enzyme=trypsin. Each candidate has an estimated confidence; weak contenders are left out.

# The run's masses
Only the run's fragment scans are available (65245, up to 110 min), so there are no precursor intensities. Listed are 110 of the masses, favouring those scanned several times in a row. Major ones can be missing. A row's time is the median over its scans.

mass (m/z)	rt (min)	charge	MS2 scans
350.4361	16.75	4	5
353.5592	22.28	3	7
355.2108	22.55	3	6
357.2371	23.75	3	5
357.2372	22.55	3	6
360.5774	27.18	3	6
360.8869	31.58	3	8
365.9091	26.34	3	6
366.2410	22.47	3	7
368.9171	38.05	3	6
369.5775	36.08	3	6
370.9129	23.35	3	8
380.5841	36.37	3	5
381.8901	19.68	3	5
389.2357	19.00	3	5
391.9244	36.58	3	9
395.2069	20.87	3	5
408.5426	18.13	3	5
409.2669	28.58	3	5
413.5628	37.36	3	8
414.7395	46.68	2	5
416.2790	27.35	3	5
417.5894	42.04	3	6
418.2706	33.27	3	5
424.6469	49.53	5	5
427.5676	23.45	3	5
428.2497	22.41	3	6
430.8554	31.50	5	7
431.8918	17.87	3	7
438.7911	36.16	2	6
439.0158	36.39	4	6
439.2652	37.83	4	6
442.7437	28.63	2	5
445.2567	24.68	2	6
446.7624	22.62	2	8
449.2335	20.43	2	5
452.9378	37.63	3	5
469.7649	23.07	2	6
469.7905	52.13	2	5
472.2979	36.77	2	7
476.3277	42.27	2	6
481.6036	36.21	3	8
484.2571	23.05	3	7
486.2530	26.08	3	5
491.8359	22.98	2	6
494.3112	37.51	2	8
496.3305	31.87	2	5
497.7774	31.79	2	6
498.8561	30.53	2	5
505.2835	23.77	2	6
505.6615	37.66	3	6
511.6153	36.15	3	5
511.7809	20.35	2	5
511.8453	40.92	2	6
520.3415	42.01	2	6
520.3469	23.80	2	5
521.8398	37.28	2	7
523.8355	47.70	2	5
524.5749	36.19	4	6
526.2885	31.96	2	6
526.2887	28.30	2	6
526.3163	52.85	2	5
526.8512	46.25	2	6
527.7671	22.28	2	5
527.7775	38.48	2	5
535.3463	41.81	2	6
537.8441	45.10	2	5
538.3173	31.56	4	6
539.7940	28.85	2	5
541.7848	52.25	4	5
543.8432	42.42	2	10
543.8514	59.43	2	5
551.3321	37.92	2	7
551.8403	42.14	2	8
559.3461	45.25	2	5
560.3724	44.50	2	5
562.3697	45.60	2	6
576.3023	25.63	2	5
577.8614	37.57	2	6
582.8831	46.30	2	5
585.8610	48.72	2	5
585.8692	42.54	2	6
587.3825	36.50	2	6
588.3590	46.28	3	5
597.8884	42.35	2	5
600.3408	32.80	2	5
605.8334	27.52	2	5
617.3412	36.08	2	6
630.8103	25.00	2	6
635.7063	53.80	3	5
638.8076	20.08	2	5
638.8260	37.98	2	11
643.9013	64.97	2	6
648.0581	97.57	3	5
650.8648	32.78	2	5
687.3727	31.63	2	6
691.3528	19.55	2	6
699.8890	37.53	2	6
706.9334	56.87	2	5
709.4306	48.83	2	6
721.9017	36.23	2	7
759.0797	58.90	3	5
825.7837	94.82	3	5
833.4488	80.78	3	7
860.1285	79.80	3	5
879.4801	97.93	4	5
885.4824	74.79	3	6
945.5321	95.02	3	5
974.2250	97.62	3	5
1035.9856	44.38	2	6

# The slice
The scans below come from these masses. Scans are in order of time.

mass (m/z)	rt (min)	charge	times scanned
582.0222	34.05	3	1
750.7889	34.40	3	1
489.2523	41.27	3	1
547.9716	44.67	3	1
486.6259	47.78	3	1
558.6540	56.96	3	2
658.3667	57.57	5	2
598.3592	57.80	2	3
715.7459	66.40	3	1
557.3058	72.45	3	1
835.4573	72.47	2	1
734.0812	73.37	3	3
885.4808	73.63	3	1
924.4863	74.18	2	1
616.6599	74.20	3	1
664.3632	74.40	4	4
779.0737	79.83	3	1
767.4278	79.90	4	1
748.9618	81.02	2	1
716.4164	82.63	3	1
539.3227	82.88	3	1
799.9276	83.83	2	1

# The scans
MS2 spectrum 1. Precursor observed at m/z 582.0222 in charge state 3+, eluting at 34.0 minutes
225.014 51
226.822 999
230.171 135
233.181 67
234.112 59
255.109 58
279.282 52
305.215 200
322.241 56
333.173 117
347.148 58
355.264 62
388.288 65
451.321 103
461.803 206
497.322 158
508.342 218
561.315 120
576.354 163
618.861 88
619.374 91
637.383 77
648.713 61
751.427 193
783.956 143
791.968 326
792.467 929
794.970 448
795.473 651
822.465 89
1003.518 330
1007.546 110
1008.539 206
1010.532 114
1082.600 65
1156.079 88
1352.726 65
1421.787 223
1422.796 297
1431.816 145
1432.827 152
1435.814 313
Top candidate: [TMTpro]-K[TMTpro]NAANEGK[TMTpro], probability 99%
Peak labels: 305.215 is tag ion | 451.321 is y1+ | 461.803 is b3++ | 497.322 is b4++ | 508.342 is y2+ | 576.354 is parent-NH3+++ | 618.861 is b6++ | 619.374 is y3-H2O+ | 637.383 is y3+ | 751.427 is y4+ | 822.465 is y5+ | 1007.546 is y7+

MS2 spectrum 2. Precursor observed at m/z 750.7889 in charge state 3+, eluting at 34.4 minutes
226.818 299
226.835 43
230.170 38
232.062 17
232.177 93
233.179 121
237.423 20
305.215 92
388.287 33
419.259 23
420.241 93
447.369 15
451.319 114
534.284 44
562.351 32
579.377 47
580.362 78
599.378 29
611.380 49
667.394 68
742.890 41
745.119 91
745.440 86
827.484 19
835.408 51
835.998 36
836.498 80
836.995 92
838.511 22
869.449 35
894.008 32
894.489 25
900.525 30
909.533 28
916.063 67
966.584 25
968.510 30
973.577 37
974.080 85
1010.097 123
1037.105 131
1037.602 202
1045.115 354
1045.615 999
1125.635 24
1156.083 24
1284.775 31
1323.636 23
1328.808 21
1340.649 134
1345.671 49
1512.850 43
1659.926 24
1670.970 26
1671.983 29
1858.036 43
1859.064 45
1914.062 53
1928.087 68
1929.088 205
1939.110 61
Top candidate: [TMTpro]-DK[TMTpro]NSGK[TMTpro]EQK[TMTpro], probability 90%
Peak labels: 305.215 is tag ion | 420.241 is b1+ | 451.319 is y1+ | 562.351 is y2-NH3+ | 579.377 is y2+ | 599.378 is y5++ | 745.119 is parent-NH3+++ | 827.484 is b7-H2O++ | 836.498 is b7++ | 836.995 is b7++ 13C | 900.525 is b8++ | 916.063 is y8++ | 966.584 is b3+ | 1284.775 is y6+ | 1671.983 is b7+

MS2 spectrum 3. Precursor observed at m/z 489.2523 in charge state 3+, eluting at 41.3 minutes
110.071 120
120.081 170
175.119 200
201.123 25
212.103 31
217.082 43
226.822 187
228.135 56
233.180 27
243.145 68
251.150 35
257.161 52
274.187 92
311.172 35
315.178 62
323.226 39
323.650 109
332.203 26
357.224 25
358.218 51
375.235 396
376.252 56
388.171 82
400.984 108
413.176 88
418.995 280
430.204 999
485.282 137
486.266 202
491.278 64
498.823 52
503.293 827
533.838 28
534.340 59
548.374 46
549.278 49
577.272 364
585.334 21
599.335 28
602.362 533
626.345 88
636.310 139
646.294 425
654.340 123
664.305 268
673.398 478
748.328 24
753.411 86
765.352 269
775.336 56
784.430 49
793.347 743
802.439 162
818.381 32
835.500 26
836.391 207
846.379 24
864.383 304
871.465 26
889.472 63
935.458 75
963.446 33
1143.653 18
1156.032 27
Top candidate: RSADFSEAVQTVR, probability 99%
Peak labels: 120.081 is imm. F | 175.119 is y1+ | 201.123 is int. TV | 217.082 is int. SE | 228.135 is int. VQ | 243.145 is y4-H2O++ | 257.161 is y2-NH3+ | 274.187 is y2+ | 315.178 is b3+ | 323.650 is b6-H2O++ | 357.224 is y3-H2O+ | 375.235 is y3+ | 388.171 is b7-H2O++ | 413.176 is b4-NH3+ | 430.204 is b4+ | 485.282 is y4-H2O+ | 486.266 is y4-NH3+ | 503.293 is y4+ | 549.278 is a5+ | 577.272 is b5+ | 585.334 is y5-NH3+ | 602.362 is y5+ | 636.310 is a6+ | 646.294 is b6-H2O+ | 664.305 is b6+ | 673.398 is y6+ | 765.352 is a7+ | 775.336 is b7-H2O+ | 784.430 is y7-H2O+ | 793.347 is b7+ | 802.439 is y7+ | 836.391 is a8+ | 846.379 is b8-H2O+ | 864.383 is b8+ | 871.465 is y8-H2O+ | 889.472 is y8+ | 935.458 is a9+ | 963.446 is b9+

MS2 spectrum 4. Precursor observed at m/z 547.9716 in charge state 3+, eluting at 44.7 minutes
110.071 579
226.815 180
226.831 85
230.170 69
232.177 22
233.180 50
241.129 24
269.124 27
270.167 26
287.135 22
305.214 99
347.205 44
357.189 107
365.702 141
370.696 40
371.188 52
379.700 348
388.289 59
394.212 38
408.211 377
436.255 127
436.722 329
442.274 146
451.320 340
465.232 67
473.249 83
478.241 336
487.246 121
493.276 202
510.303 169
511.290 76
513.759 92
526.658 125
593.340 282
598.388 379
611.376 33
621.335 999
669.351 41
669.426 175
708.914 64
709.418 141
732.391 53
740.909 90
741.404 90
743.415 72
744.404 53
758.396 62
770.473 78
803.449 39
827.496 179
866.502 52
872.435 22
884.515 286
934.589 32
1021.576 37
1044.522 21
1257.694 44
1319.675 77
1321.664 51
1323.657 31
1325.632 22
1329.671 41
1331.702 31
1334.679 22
Top candidate: [TMTpro]-MGQHGGTAFK[TMTpro], probability 99%
Peak labels: 110.071 is imm. H | 287.135 is int. GGTA | 305.214 is tag ion | 370.696 is b4-H2O++ | 371.188 is b4-NH3++ | 379.700 is b4++ | 408.211 is b5++ | 436.255 is b1+ | 436.722 is b6++ | 451.320 is y1+ | 478.241 is b7-H2O++ | 487.246 is b7++ | 493.276 is b2+ | 511.290 is y7++ | 513.759 is b8-H2O++ | 593.340 is a3+ | 598.388 is y2+ | 621.335 is b3+ | 669.426 is y3+ | 758.396 is b4+ | 770.473 is y4+ | 827.496 is y5+ | 866.502 is y6-H2O+ | 872.435 is b6+ | 884.515 is y6+ | 1021.576 is y7+ | 1044.522 is b8+

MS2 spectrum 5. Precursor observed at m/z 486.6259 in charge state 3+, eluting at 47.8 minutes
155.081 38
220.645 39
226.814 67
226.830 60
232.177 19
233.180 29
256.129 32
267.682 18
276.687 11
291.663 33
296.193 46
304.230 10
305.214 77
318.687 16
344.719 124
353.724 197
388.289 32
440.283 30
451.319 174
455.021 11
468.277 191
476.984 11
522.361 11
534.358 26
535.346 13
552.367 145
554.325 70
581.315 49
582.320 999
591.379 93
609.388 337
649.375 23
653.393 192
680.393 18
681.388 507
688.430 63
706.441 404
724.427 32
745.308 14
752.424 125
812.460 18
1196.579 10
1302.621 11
Top candidate: [TMTpro]-YNVAPGTK[TMTpro], probability 99%
Peak labels: 155.081 is int. PG | 256.129 is int. PGT | 267.682 is y2-H2O++ | 276.687 is y2++ | 296.193 is y3-H2O++ | 305.214 is tag ion | 344.719 is y4-H2O++ | 353.724 is y4++ | 440.283 is a1+ | 451.319 is y1+ | 468.277 is b1+ | 534.358 is y2-H2O+ | 552.367 is y2+ | 554.325 is a2+ | 582.320 is b2+ | 591.379 is y3-H2O+ | 609.388 is y3+ | 653.393 is a3+ | 681.388 is b3+ | 688.430 is y4-H2O+ | 706.441 is y4+ | 724.427 is a4+ | 752.424 is b4+

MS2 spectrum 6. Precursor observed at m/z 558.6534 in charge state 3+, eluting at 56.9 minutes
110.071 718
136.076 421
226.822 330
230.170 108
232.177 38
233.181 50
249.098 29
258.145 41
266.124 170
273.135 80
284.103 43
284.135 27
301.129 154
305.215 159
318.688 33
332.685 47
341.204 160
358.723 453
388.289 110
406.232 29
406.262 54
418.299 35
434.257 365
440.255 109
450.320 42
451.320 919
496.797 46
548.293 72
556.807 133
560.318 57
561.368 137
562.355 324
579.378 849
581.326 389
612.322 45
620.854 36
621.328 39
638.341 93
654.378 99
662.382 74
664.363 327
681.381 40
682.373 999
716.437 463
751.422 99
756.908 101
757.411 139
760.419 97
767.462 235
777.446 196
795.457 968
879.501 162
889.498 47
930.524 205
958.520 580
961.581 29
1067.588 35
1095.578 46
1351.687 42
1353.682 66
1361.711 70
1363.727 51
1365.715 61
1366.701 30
Top candidate: [TMTpro]-EFTLYHQK[TMTpro], probability 99%
Peak labels: 110.071 is imm. H | 136.076 is imm. Y | 266.124 is int. HQ | 273.135 is int. YH-CO | 301.129 is int. YH | 305.215 is tag ion | 358.723 is y3++ | 406.262 is a1+ | 434.257 is b1+ | 440.255 is y4++ | 451.320 is y1+ | 496.797 is y5++ | 548.293 is b6++ | 561.368 is y2-H2O+ | 562.355 is y2-NH3+ | 579.378 is y2+ | 581.326 is b2+ | 612.322 is b7++ | 620.854 is y7++ | 654.378 is a3+ | 664.363 is b3-H2O+ | 682.373 is b3+ | 716.437 is y3+ | 767.462 is a4+ | 777.446 is b4-H2O+ | 795.457 is b4+ | 879.501 is y4+ | 930.524 is a5+ | 958.520 is b5+ | 1067.588 is a6+ | 1095.578 is b6+

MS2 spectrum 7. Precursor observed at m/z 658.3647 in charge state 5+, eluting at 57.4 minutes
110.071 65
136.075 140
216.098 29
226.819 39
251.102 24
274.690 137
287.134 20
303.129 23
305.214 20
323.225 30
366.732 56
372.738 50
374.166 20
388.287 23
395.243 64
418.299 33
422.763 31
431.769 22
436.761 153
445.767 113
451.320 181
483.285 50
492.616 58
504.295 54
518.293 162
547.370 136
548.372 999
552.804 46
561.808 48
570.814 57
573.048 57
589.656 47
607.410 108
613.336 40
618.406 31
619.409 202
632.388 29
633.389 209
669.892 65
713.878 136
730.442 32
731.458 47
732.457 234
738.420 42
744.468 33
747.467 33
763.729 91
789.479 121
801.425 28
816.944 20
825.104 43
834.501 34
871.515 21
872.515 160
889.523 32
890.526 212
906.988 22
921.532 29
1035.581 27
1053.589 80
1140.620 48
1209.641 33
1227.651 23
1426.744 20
Top candidate: unidentified
Seems to contain ions of: [TMTpro]-LSGAVGTYSSQAPK[TMTpro] (3+), giving 451.320 is y1+ | 548.372 is y2+ | 619.409 is y3+ | 633.389 is b4+ | 732.457 is b5+ | 747.467 is y4+ | 789.479 is b6+ | 834.501 is y5+ | 890.526 is b7+ | 921.532 is y6+ | 1053.589 is b8+ | 1140.620 is b9+ | 1227.651 is b10+ | 1426.744 is b12+

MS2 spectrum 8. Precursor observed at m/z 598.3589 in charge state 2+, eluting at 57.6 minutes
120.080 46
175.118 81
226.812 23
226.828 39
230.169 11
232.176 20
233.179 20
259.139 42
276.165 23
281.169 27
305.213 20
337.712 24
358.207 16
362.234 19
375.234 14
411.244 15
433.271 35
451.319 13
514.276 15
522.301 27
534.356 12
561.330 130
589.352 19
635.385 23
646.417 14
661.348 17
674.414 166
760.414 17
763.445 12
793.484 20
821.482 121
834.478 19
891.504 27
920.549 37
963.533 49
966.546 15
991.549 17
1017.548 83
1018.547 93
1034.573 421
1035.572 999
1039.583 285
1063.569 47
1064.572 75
Top candidate: [TMTpro]-GAQLFVTR, probability 99%
Peak labels: 120.080 is imm. F | 175.118 is y1+ | 259.139 is y2-NH3+ | 276.165 is y2+ | 305.213 is tag ion | 358.207 is y3-NH3+ | 362.234 is b1+ | 375.234 is y3+ | 433.271 is b2+ | 522.301 is y4+ | 561.330 is b3+ | 589.352 is parent-H2O++ | 635.385 is y5+ | 646.417 is a4+ | 674.414 is b4+ | 763.445 is y6+ | 793.484 is a5+ | 821.482 is b5+ | 834.478 is y7+ | 920.549 is b6+

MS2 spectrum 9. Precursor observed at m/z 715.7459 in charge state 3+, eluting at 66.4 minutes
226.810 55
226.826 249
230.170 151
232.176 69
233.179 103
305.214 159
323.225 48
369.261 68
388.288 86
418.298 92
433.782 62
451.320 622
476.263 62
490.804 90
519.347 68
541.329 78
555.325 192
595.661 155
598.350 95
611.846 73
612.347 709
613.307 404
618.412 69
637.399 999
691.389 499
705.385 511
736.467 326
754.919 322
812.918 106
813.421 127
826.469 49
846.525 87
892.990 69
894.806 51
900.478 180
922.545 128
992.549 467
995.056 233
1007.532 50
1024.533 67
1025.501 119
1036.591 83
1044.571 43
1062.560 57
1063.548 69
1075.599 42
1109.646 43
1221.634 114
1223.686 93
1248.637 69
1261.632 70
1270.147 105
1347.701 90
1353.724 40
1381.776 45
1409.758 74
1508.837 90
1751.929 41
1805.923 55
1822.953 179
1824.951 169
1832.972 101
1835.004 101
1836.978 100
Top candidate: [TMTpro]-K[TMTpro]ENENWVWK[TMTpro], probability 99%
Peak labels: 305.214 is tag ion | 369.261 is b1++ | 433.782 is b2++ | 451.320 is y1+ | 490.804 is b3++ | 555.325 is b4++ | 612.347 is b5++ | 637.399 is y2+ | 705.385 is b6++ | 736.467 is y3+ | 754.919 is b7++ | 922.545 is y4+ | 1036.591 is y5+ | 1109.646 is b4+ | 1223.686 is b5+ | 1381.776 is a6+ | 1409.758 is b6+ | 1508.837 is b7+

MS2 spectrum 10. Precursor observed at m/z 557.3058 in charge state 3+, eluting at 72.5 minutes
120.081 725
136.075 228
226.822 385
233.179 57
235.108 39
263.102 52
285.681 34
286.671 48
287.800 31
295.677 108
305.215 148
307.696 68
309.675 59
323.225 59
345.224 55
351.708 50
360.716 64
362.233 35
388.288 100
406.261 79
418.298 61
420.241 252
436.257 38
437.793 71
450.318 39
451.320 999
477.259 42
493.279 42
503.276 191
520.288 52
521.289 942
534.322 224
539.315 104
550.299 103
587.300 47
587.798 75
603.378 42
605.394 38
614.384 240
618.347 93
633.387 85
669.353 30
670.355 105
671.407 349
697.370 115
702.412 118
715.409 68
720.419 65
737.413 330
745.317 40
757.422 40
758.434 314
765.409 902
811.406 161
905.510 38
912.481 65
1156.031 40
Top candidate: [TMTpro]-DTPFFSGYK[TMTpro], probability 99%
Peak labels: 120.081 is imm. F | 136.075 is imm. Y | 235.108 is int. FS | 305.215 is tag ion | 307.696 is y2++ | 420.241 is b1+ | 451.320 is y1+ | 503.276 is b2-H2O+ | 521.289 is b2+ | 614.384 is y2+ | 618.347 is b3+ | 671.407 is y3+ | 737.413 is a4+ | 758.434 is y4+ | 765.409 is b4+ | 905.510 is y5+ | 912.481 is b5+

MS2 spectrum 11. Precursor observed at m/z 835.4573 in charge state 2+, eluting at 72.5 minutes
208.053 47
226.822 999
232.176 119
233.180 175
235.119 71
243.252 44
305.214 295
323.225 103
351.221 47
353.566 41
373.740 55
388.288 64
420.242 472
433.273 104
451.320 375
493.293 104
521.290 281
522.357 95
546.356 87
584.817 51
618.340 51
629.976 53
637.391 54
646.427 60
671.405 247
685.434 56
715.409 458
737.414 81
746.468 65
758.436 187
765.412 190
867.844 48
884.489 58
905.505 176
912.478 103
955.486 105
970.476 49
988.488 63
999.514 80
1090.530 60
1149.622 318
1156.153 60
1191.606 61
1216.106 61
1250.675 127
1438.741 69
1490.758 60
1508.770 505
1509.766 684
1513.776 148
Same neutral mass as scan 10, in a different charge state and at about the same time. The peaks in common include that scan's b2+, b3+, b4+, b5+, y1+, y3+, y4+ and y5+.
Top candidate: [TMTpro]-DTPFFSGYK[TMTpro], probability 99%
Peak labels: 305.214 is tag ion | 420.242 is b1+ | 451.320 is y1+ | 493.293 is a2+ | 521.290 is b2+ | 618.340 is b3+ | 671.405 is y3+ | 737.414 is a4+ | 758.436 is y4+ | 765.412 is b4+ | 884.489 is a5+ | 905.505 is y5+ | 912.478 is b5+ | 999.514 is b6+ | 1149.622 is y7+ | 1250.675 is y8+

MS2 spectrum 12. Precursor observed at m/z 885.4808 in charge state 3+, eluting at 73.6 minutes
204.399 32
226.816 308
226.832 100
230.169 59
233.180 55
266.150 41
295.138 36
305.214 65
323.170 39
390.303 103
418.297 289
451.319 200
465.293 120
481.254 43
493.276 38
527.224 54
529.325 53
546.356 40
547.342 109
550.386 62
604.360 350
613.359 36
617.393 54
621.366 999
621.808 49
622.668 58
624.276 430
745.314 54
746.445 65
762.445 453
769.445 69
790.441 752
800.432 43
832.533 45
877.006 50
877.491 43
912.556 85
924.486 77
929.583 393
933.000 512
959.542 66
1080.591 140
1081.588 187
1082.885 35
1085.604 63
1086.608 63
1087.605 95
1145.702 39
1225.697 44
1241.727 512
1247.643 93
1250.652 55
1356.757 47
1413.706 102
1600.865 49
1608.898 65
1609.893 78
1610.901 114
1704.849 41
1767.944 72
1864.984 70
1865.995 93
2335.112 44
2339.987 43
Top candidate: [TMTpro]-IEGWPPAGWDPSQPPQK[TMTpro]R, probability 99%
Peak labels: 266.150 is int. PPA | 305.214 is tag ion | 323.170 is int. QPP | 390.303 is a1+ | 418.297 is b1+ | 465.293 is y5++ | 527.224 is int. PAGWD | 529.325 is y6++ | 547.342 is b2+ | 604.360 is b3+ | 621.366 is y8++ | 624.276 is int. PPAGWD | 762.445 is a4+ | 790.441 is b4+ | 800.432 is y11++ | 832.533 is y4+ | 912.556 is y5-NH3+ | 924.486 is y14-NH3++ | 929.583 is y5+ | 933.000 is y14++ | 1241.727 is y8+ | 1356.757 is y9+ | 1413.706 is b10+ | 1767.944 is y13+ | 1864.984 is y14+ | 1865.995 is y14+ 13C

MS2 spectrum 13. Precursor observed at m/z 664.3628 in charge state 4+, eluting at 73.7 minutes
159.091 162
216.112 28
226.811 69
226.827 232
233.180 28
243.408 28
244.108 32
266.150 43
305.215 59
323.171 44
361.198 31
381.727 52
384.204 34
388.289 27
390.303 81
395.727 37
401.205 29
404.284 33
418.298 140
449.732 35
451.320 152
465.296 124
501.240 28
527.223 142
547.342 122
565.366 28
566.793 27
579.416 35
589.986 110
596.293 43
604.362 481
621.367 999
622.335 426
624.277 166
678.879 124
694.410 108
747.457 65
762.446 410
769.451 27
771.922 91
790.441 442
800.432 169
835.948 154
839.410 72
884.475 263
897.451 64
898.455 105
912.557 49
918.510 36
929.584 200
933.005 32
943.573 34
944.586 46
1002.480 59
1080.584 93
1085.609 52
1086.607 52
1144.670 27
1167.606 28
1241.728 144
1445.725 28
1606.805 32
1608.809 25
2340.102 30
Same neutral mass as scan 12, at another charge and at about the same time. The peaks in common include scan 12's b3+, b4+, y5+, y5++, y8+, y8++, y11++ and y14++.
Top candidate: [TMTpro]-IEGWPPAGWDPSQPPQK[TMTpro]R, probability 99%
Peak labels: 159.091 is imm. W | 216.112 is int. GW-CO | 244.108 is int. GW | 266.150 is int. PPA | 305.215 is tag ion | 323.171 is int. QPP | 390.303 is a1+ | 418.298 is b1+ | 465.296 is y5++ | 527.223 is int. PAGWD | 547.342 is b2+ | 589.986 is y13+++ | 604.362 is b3+ | 621.367 is y8++ | 622.335 is y14+++ | 624.277 is int. PPAGWD | 678.879 is y9++ | 762.446 is a4+ | 771.922 is y10++ | 790.441 is b4+ | 800.432 is y11++ | 835.948 is y12++ | 884.475 is y13++ | 912.557 is y5-NH3+ | 929.584 is y5+ | 933.005 is y14++ | 1144.670 is y7+ | 1241.728 is y8+

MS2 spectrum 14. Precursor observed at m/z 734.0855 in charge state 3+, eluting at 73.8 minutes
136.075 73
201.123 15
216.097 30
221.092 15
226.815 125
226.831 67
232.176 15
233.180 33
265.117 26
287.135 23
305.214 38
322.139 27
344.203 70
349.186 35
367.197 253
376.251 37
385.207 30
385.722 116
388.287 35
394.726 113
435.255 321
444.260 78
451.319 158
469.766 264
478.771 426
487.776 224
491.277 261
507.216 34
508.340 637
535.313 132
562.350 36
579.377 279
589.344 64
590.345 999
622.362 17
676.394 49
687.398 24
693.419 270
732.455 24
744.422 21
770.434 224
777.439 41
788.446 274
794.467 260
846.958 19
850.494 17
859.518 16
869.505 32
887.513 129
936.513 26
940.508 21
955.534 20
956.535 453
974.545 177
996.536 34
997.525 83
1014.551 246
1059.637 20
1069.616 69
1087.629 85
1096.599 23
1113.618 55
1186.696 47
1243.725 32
Top candidate: [TMTpro]-ADVPTVSLVGYTNAGK[TMTpro], probability 99%
Peak labels: 136.075 is imm. Y | 201.123 is int. TV | 216.097 is int. TN | 221.092 is int. GY | 265.117 is int. YT | 287.135 is int. TNA | 305.214 is tag ion | 322.139 is int. GYT | 376.251 is b1+ | 385.207 is int. PTVS | 451.319 is y1+ | 491.277 is b2+ | 508.340 is y2+ | 562.350 is a3+ | 579.377 is y3+ | 590.345 is b3+ | 676.394 is y4-NH3+ | 687.398 is b4+ | 693.419 is y4+ | 770.434 is b5-H2O+ | 777.439 is y5-NH3+ | 788.446 is b5+ | 794.467 is y5+ | 859.518 is a6+ | 869.505 is b6-H2O+ | 887.513 is b6+ | 940.508 is y6-NH3+ | 956.535 is b7-H2O+ | 974.545 is b7+ | 996.536 is y7-H2O+ | 997.525 is y7-NH3+ | 1014.551 is y7+ | 1059.637 is a8+ | 1069.616 is b8-H2O+ | 1087.629 is b8+ | 1096.599 is y8-NH3+ | 1113.618 is y8+ | 1186.696 is b9+ | 1243.725 is b10+

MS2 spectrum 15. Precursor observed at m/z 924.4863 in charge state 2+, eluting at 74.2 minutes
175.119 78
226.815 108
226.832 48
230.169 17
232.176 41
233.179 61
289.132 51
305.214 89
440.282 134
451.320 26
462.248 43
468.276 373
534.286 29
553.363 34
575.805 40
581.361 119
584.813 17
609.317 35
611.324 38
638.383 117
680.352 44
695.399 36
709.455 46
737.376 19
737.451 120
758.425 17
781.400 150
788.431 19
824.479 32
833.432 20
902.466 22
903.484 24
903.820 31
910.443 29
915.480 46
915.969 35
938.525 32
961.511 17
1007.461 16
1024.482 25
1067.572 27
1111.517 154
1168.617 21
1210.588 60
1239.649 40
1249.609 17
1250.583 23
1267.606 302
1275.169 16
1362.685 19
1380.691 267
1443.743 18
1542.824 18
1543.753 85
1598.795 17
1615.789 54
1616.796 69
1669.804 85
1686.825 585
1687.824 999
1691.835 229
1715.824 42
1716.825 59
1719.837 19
Top candidate: [TMTpro]-YIGVSNETAFGVMR, probability 99%
Peak labels: 175.119 is y1+ | 289.132 is y2-NH3+ | 305.214 is tag ion | 440.282 is a1+ | 462.248 is y4+ | 468.276 is b1+ | 553.363 is a2+ | 581.361 is b2+ | 609.317 is y5+ | 638.383 is b3+ | 680.352 is y6+ | 709.455 is a4+ | 737.451 is b4+ | 781.400 is y7+ | 824.479 is b5+ | 910.443 is y8+ | 915.480 is parent-H2O++ | 915.969 is parent-NH3++ | 938.525 is b6+ | 1007.461 is y9-NH3+ | 1024.482 is y9+ | 1067.572 is b7+ | 1111.517 is y10+ | 1168.617 is b8+ | 1210.588 is y11+ | 1239.649 is b9+ | 1250.583 is y12-NH3+ | 1267.606 is y12+ | 1362.685 is y13-H2O+ | 1380.691 is y13+ | 1443.743 is b11+

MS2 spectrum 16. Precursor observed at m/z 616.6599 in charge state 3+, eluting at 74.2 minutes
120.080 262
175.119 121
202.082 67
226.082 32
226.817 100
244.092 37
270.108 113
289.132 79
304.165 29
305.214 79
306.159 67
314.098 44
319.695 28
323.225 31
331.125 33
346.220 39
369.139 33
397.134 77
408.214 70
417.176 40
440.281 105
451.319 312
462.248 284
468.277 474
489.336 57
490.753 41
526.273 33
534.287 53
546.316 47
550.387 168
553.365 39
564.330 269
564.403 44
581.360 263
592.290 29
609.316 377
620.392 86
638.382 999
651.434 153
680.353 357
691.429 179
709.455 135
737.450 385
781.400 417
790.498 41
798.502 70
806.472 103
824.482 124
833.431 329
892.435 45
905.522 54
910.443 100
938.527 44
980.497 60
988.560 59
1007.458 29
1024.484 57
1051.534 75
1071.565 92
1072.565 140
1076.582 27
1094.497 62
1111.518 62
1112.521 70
The same neutral mass as scan 15, at another charge and at about the same time. The peaks in common include scan 15's y1+, y4+, y5+, y6+, y7+, y8+, y9+ and y10+.
Top candidate: [TMTpro]-YIGVSNETAFGVMR, probability 99%
Peak labels: 120.080 is imm. F | 175.119 is y1+ | 202.082 is int. SN | 226.082 is int. NE-H2O | 244.092 is int. NE | 289.132 is y2-NH3+ | 304.165 is int. FGV | 305.214 is tag ion | 306.159 is y2+ | 331.125 is int. SNE | 440.281 is a1+ | 462.248 is y4+ | 468.277 is b1+ | 553.365 is a2+ | 581.360 is b2+ | 592.290 is y5-NH3+ | 609.316 is y5+ | 638.382 is b3+ | 680.353 is y6+ | 709.455 is a4+ | 737.450 is b4+ | 781.400 is y7+ | 806.472 is b5-H2O+ | 824.482 is b5+ | 892.435 is y8-H2O+ | 910.443 is y8+ | 938.527 is b6+ | 1007.458 is y9-NH3+ | 1024.484 is y9+ | 1094.497 is y10-NH3+ | 1111.518 is y10+ | 1112.521 is y10+ 13C

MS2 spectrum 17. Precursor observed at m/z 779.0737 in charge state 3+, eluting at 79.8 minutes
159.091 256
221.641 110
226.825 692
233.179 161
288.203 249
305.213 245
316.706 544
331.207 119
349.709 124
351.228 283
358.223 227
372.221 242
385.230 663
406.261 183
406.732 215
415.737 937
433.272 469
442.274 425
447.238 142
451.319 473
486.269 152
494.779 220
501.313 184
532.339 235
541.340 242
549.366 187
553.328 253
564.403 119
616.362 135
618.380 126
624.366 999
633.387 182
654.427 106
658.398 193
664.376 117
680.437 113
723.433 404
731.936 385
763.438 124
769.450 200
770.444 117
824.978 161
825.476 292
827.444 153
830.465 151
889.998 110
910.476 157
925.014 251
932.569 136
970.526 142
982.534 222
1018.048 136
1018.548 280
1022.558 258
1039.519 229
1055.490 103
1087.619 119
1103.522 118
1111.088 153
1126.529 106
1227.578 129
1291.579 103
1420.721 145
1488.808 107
Top candidate: [TMTpro]-TFAVQGGGPIEM[Oxidation]YYGLGVR, probability 99%
Peak labels: 305.213 is tag ion | 331.207 is y3+ | 406.261 is b1+ | 501.313 is y5+ | 553.328 is b2+ | 624.366 is b3+ | 664.376 is y6+ | 723.433 is b4+ | 827.444 is y7+ | 910.476 is y8-CH4SO+ | 1022.558 is b8+ | 1039.519 is y9-CH4SO+ | 1103.522 is y9+ | 1420.721 is y14-CH4SO+

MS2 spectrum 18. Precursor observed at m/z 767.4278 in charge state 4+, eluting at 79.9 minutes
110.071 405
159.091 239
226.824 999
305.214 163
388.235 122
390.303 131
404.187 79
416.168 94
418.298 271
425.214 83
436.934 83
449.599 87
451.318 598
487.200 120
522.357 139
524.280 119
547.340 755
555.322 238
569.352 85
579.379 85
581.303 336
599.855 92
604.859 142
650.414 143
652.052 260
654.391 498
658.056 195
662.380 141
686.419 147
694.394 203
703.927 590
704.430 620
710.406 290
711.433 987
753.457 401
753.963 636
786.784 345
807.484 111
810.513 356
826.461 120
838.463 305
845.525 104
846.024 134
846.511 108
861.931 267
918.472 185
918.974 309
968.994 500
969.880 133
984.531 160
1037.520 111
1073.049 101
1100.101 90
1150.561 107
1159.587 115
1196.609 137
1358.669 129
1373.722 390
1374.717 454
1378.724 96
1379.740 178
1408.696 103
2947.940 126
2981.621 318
Top candidate: unknown

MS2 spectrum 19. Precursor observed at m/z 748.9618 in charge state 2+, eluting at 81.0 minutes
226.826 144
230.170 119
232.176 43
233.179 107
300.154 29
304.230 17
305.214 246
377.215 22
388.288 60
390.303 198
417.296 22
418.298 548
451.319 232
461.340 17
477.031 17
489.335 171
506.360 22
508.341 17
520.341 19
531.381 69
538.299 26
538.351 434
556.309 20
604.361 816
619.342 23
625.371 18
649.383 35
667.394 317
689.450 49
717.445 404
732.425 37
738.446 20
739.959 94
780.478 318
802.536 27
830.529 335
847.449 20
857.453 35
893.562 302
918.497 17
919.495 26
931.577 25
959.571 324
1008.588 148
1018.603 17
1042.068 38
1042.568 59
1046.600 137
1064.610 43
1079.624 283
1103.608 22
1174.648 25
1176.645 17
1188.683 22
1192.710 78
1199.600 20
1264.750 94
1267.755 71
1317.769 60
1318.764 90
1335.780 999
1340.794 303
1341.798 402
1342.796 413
Top candidate: [TMTpro]-LADILESK[TMTpro], probability 99%
Peak labels: 300.154 is int. ADI | 305.214 is tag ion | 390.303 is a1+ | 418.298 is b1+ | 451.319 is y1+ | 461.340 is a2+ | 489.335 is b2+ | 520.341 is y2-H2O+ | 538.351 is y2+ | 604.361 is b3+ | 649.383 is y3-H2O+ | 667.394 is y3+ | 689.450 is a4+ | 717.445 is b4+ | 739.959 is parent-H2O++ | 780.478 is y4+ | 802.536 is a5+ | 830.529 is b5+ | 893.562 is y5+ | 931.577 is a6+ | 959.571 is b6+ | 1008.588 is y6+ | 1018.603 is a7+ | 1046.600 is b7+ | 1079.624 is y7+

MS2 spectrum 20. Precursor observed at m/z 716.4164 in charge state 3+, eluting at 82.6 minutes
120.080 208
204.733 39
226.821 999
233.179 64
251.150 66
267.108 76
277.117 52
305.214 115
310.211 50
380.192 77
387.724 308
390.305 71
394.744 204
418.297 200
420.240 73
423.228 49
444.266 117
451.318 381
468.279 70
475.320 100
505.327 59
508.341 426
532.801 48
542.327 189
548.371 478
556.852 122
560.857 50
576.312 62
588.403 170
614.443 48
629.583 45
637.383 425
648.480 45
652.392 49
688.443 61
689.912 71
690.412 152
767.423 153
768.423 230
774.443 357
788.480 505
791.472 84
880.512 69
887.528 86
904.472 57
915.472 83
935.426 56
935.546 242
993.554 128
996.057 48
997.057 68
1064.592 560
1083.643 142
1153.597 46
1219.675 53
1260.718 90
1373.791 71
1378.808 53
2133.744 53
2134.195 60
Top candidate: [TMTpro]-LGIQ[Deamidated]AFEPVLHEGK[TMTpro], probability 95%
Peak labels: 120.080 is imm. F | 251.150 is int. LH | 267.108 is int. HE | 277.117 is int. FE | 305.214 is tag ion | 310.211 is int. PVL | 380.192 is int. LHE | 387.724 is y4++ | 390.305 is a1+ | 418.297 is b1+ | 444.266 is y5++ | 451.318 is y1+ | 475.320 is b2+ | 508.341 is y2+ | 542.327 is y7++ | 576.312 is int. PVLHE | 588.403 is b3+ | 637.383 is y3+ | 774.443 is y4+ | 788.480 is b5+ | 887.528 is y5+ | 935.546 is b6+ | 1064.592 is b7+ | 1083.643 is y7+ | 1260.718 is b9+ | 1373.791 is b10+

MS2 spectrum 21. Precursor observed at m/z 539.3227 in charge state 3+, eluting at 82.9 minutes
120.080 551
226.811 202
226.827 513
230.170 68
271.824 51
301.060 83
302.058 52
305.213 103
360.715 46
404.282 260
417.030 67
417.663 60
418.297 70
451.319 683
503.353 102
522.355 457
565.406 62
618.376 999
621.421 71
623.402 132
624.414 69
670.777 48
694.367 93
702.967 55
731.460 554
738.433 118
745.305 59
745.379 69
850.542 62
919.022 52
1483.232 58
Top candidate: [TMTpro]-VVDLFDTAK[TMTpro], probability 99%
Peak labels: 120.080 is imm. F | 305.213 is tag ion | 360.715 is y4-H2O++ | 404.282 is b1+ | 451.319 is y1+ | 503.353 is b2+ | 522.355 is y2+ | 618.376 is b3+ | 623.402 is y3+ | 731.460 is b4+ | 738.433 is y4+

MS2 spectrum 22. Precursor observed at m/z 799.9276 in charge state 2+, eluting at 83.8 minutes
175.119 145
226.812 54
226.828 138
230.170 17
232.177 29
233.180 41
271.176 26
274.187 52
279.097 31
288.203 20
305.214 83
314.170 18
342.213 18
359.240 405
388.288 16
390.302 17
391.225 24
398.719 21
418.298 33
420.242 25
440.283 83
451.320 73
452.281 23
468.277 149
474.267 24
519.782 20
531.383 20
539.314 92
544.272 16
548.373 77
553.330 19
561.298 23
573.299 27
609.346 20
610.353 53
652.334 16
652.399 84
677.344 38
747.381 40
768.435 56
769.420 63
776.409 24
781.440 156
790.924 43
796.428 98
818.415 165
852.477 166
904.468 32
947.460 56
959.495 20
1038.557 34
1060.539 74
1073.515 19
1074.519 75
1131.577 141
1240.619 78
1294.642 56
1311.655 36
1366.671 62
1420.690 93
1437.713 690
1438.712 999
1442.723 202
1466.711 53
Top candidate: [TMTpro]-YALEAWSDALR, probability 99%
Peak labels: 175.119 is y1+ | 271.176 is y2-NH3+ | 288.203 is y2+ | 305.214 is tag ion | 314.170 is int. ALE | 342.213 is y3-NH3+ | 359.240 is y3+ | 440.283 is a1+ | 468.277 is b1+ | 474.267 is y4+ | 539.314 is b2+ | 544.272 is y5-NH3+ | 561.298 is y5+ | 652.399 is b3+ | 747.381 is y6+ | 781.440 is b4+ | 790.924 is parent-H2O++ | 818.415 is y7+ | 852.477 is b5+ | 947.460 is y8+ | 1038.557 is b6+ | 1060.539 is y9+ | 1131.577 is y10+ | 1240.619 is b8+ | 1311.655 is b9+

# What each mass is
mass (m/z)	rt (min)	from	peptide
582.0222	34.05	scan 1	[TMTpro]-K[TMTpro]NAANEGK[TMTpro]
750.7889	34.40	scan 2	[TMTpro]-DK[TMTpro]NSGK[TMTpro]EQK[TMTpro]
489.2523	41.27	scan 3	RSADFSEAVQTVR
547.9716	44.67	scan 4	[TMTpro]-MGQHGGTAFK[TMTpro]
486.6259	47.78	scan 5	[TMTpro]-YNVAPGTK[TMTpro]
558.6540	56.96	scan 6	[TMTpro]-EFTLYHQK[TMTpro]
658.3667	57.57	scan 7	unassigned
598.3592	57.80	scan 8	[TMTpro]-GAQLFVTR
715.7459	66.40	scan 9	[TMTpro]-K[TMTpro]ENENWVWK[TMTpro]
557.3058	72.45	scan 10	[TMTpro]-DTPFFSGYK[TMTpro]
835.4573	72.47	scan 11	[TMTpro]-DTPFFSGYK[TMTpro]
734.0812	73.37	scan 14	[TMTpro]-ADVPTVSLVGYTNAGK[TMTpro]
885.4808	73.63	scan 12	[TMTpro]-IEGWPPAGWDPSQPPQK[TMTpro]R
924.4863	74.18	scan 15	[TMTpro]-YIGVSNETAFGVMR
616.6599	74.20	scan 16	[TMTpro]-YIGVSNETAFGVMR
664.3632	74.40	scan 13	[TMTpro]-IEGWPPAGWDPSQPPQK[TMTpro]R
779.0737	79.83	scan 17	[TMTpro]-TFAVQGGGPIEM[Oxidation]YYGLGVR
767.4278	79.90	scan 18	unassigned
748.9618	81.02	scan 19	[TMTpro]-LADILESK[TMTpro]
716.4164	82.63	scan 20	[TMTpro]-LGIQ[Deamidated]AFEPVLHEGK[TMTpro]
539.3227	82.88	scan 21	[TMTpro]-VVDLFDTAK[TMTpro]
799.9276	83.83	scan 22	[TMTpro]-YALEAWSDALR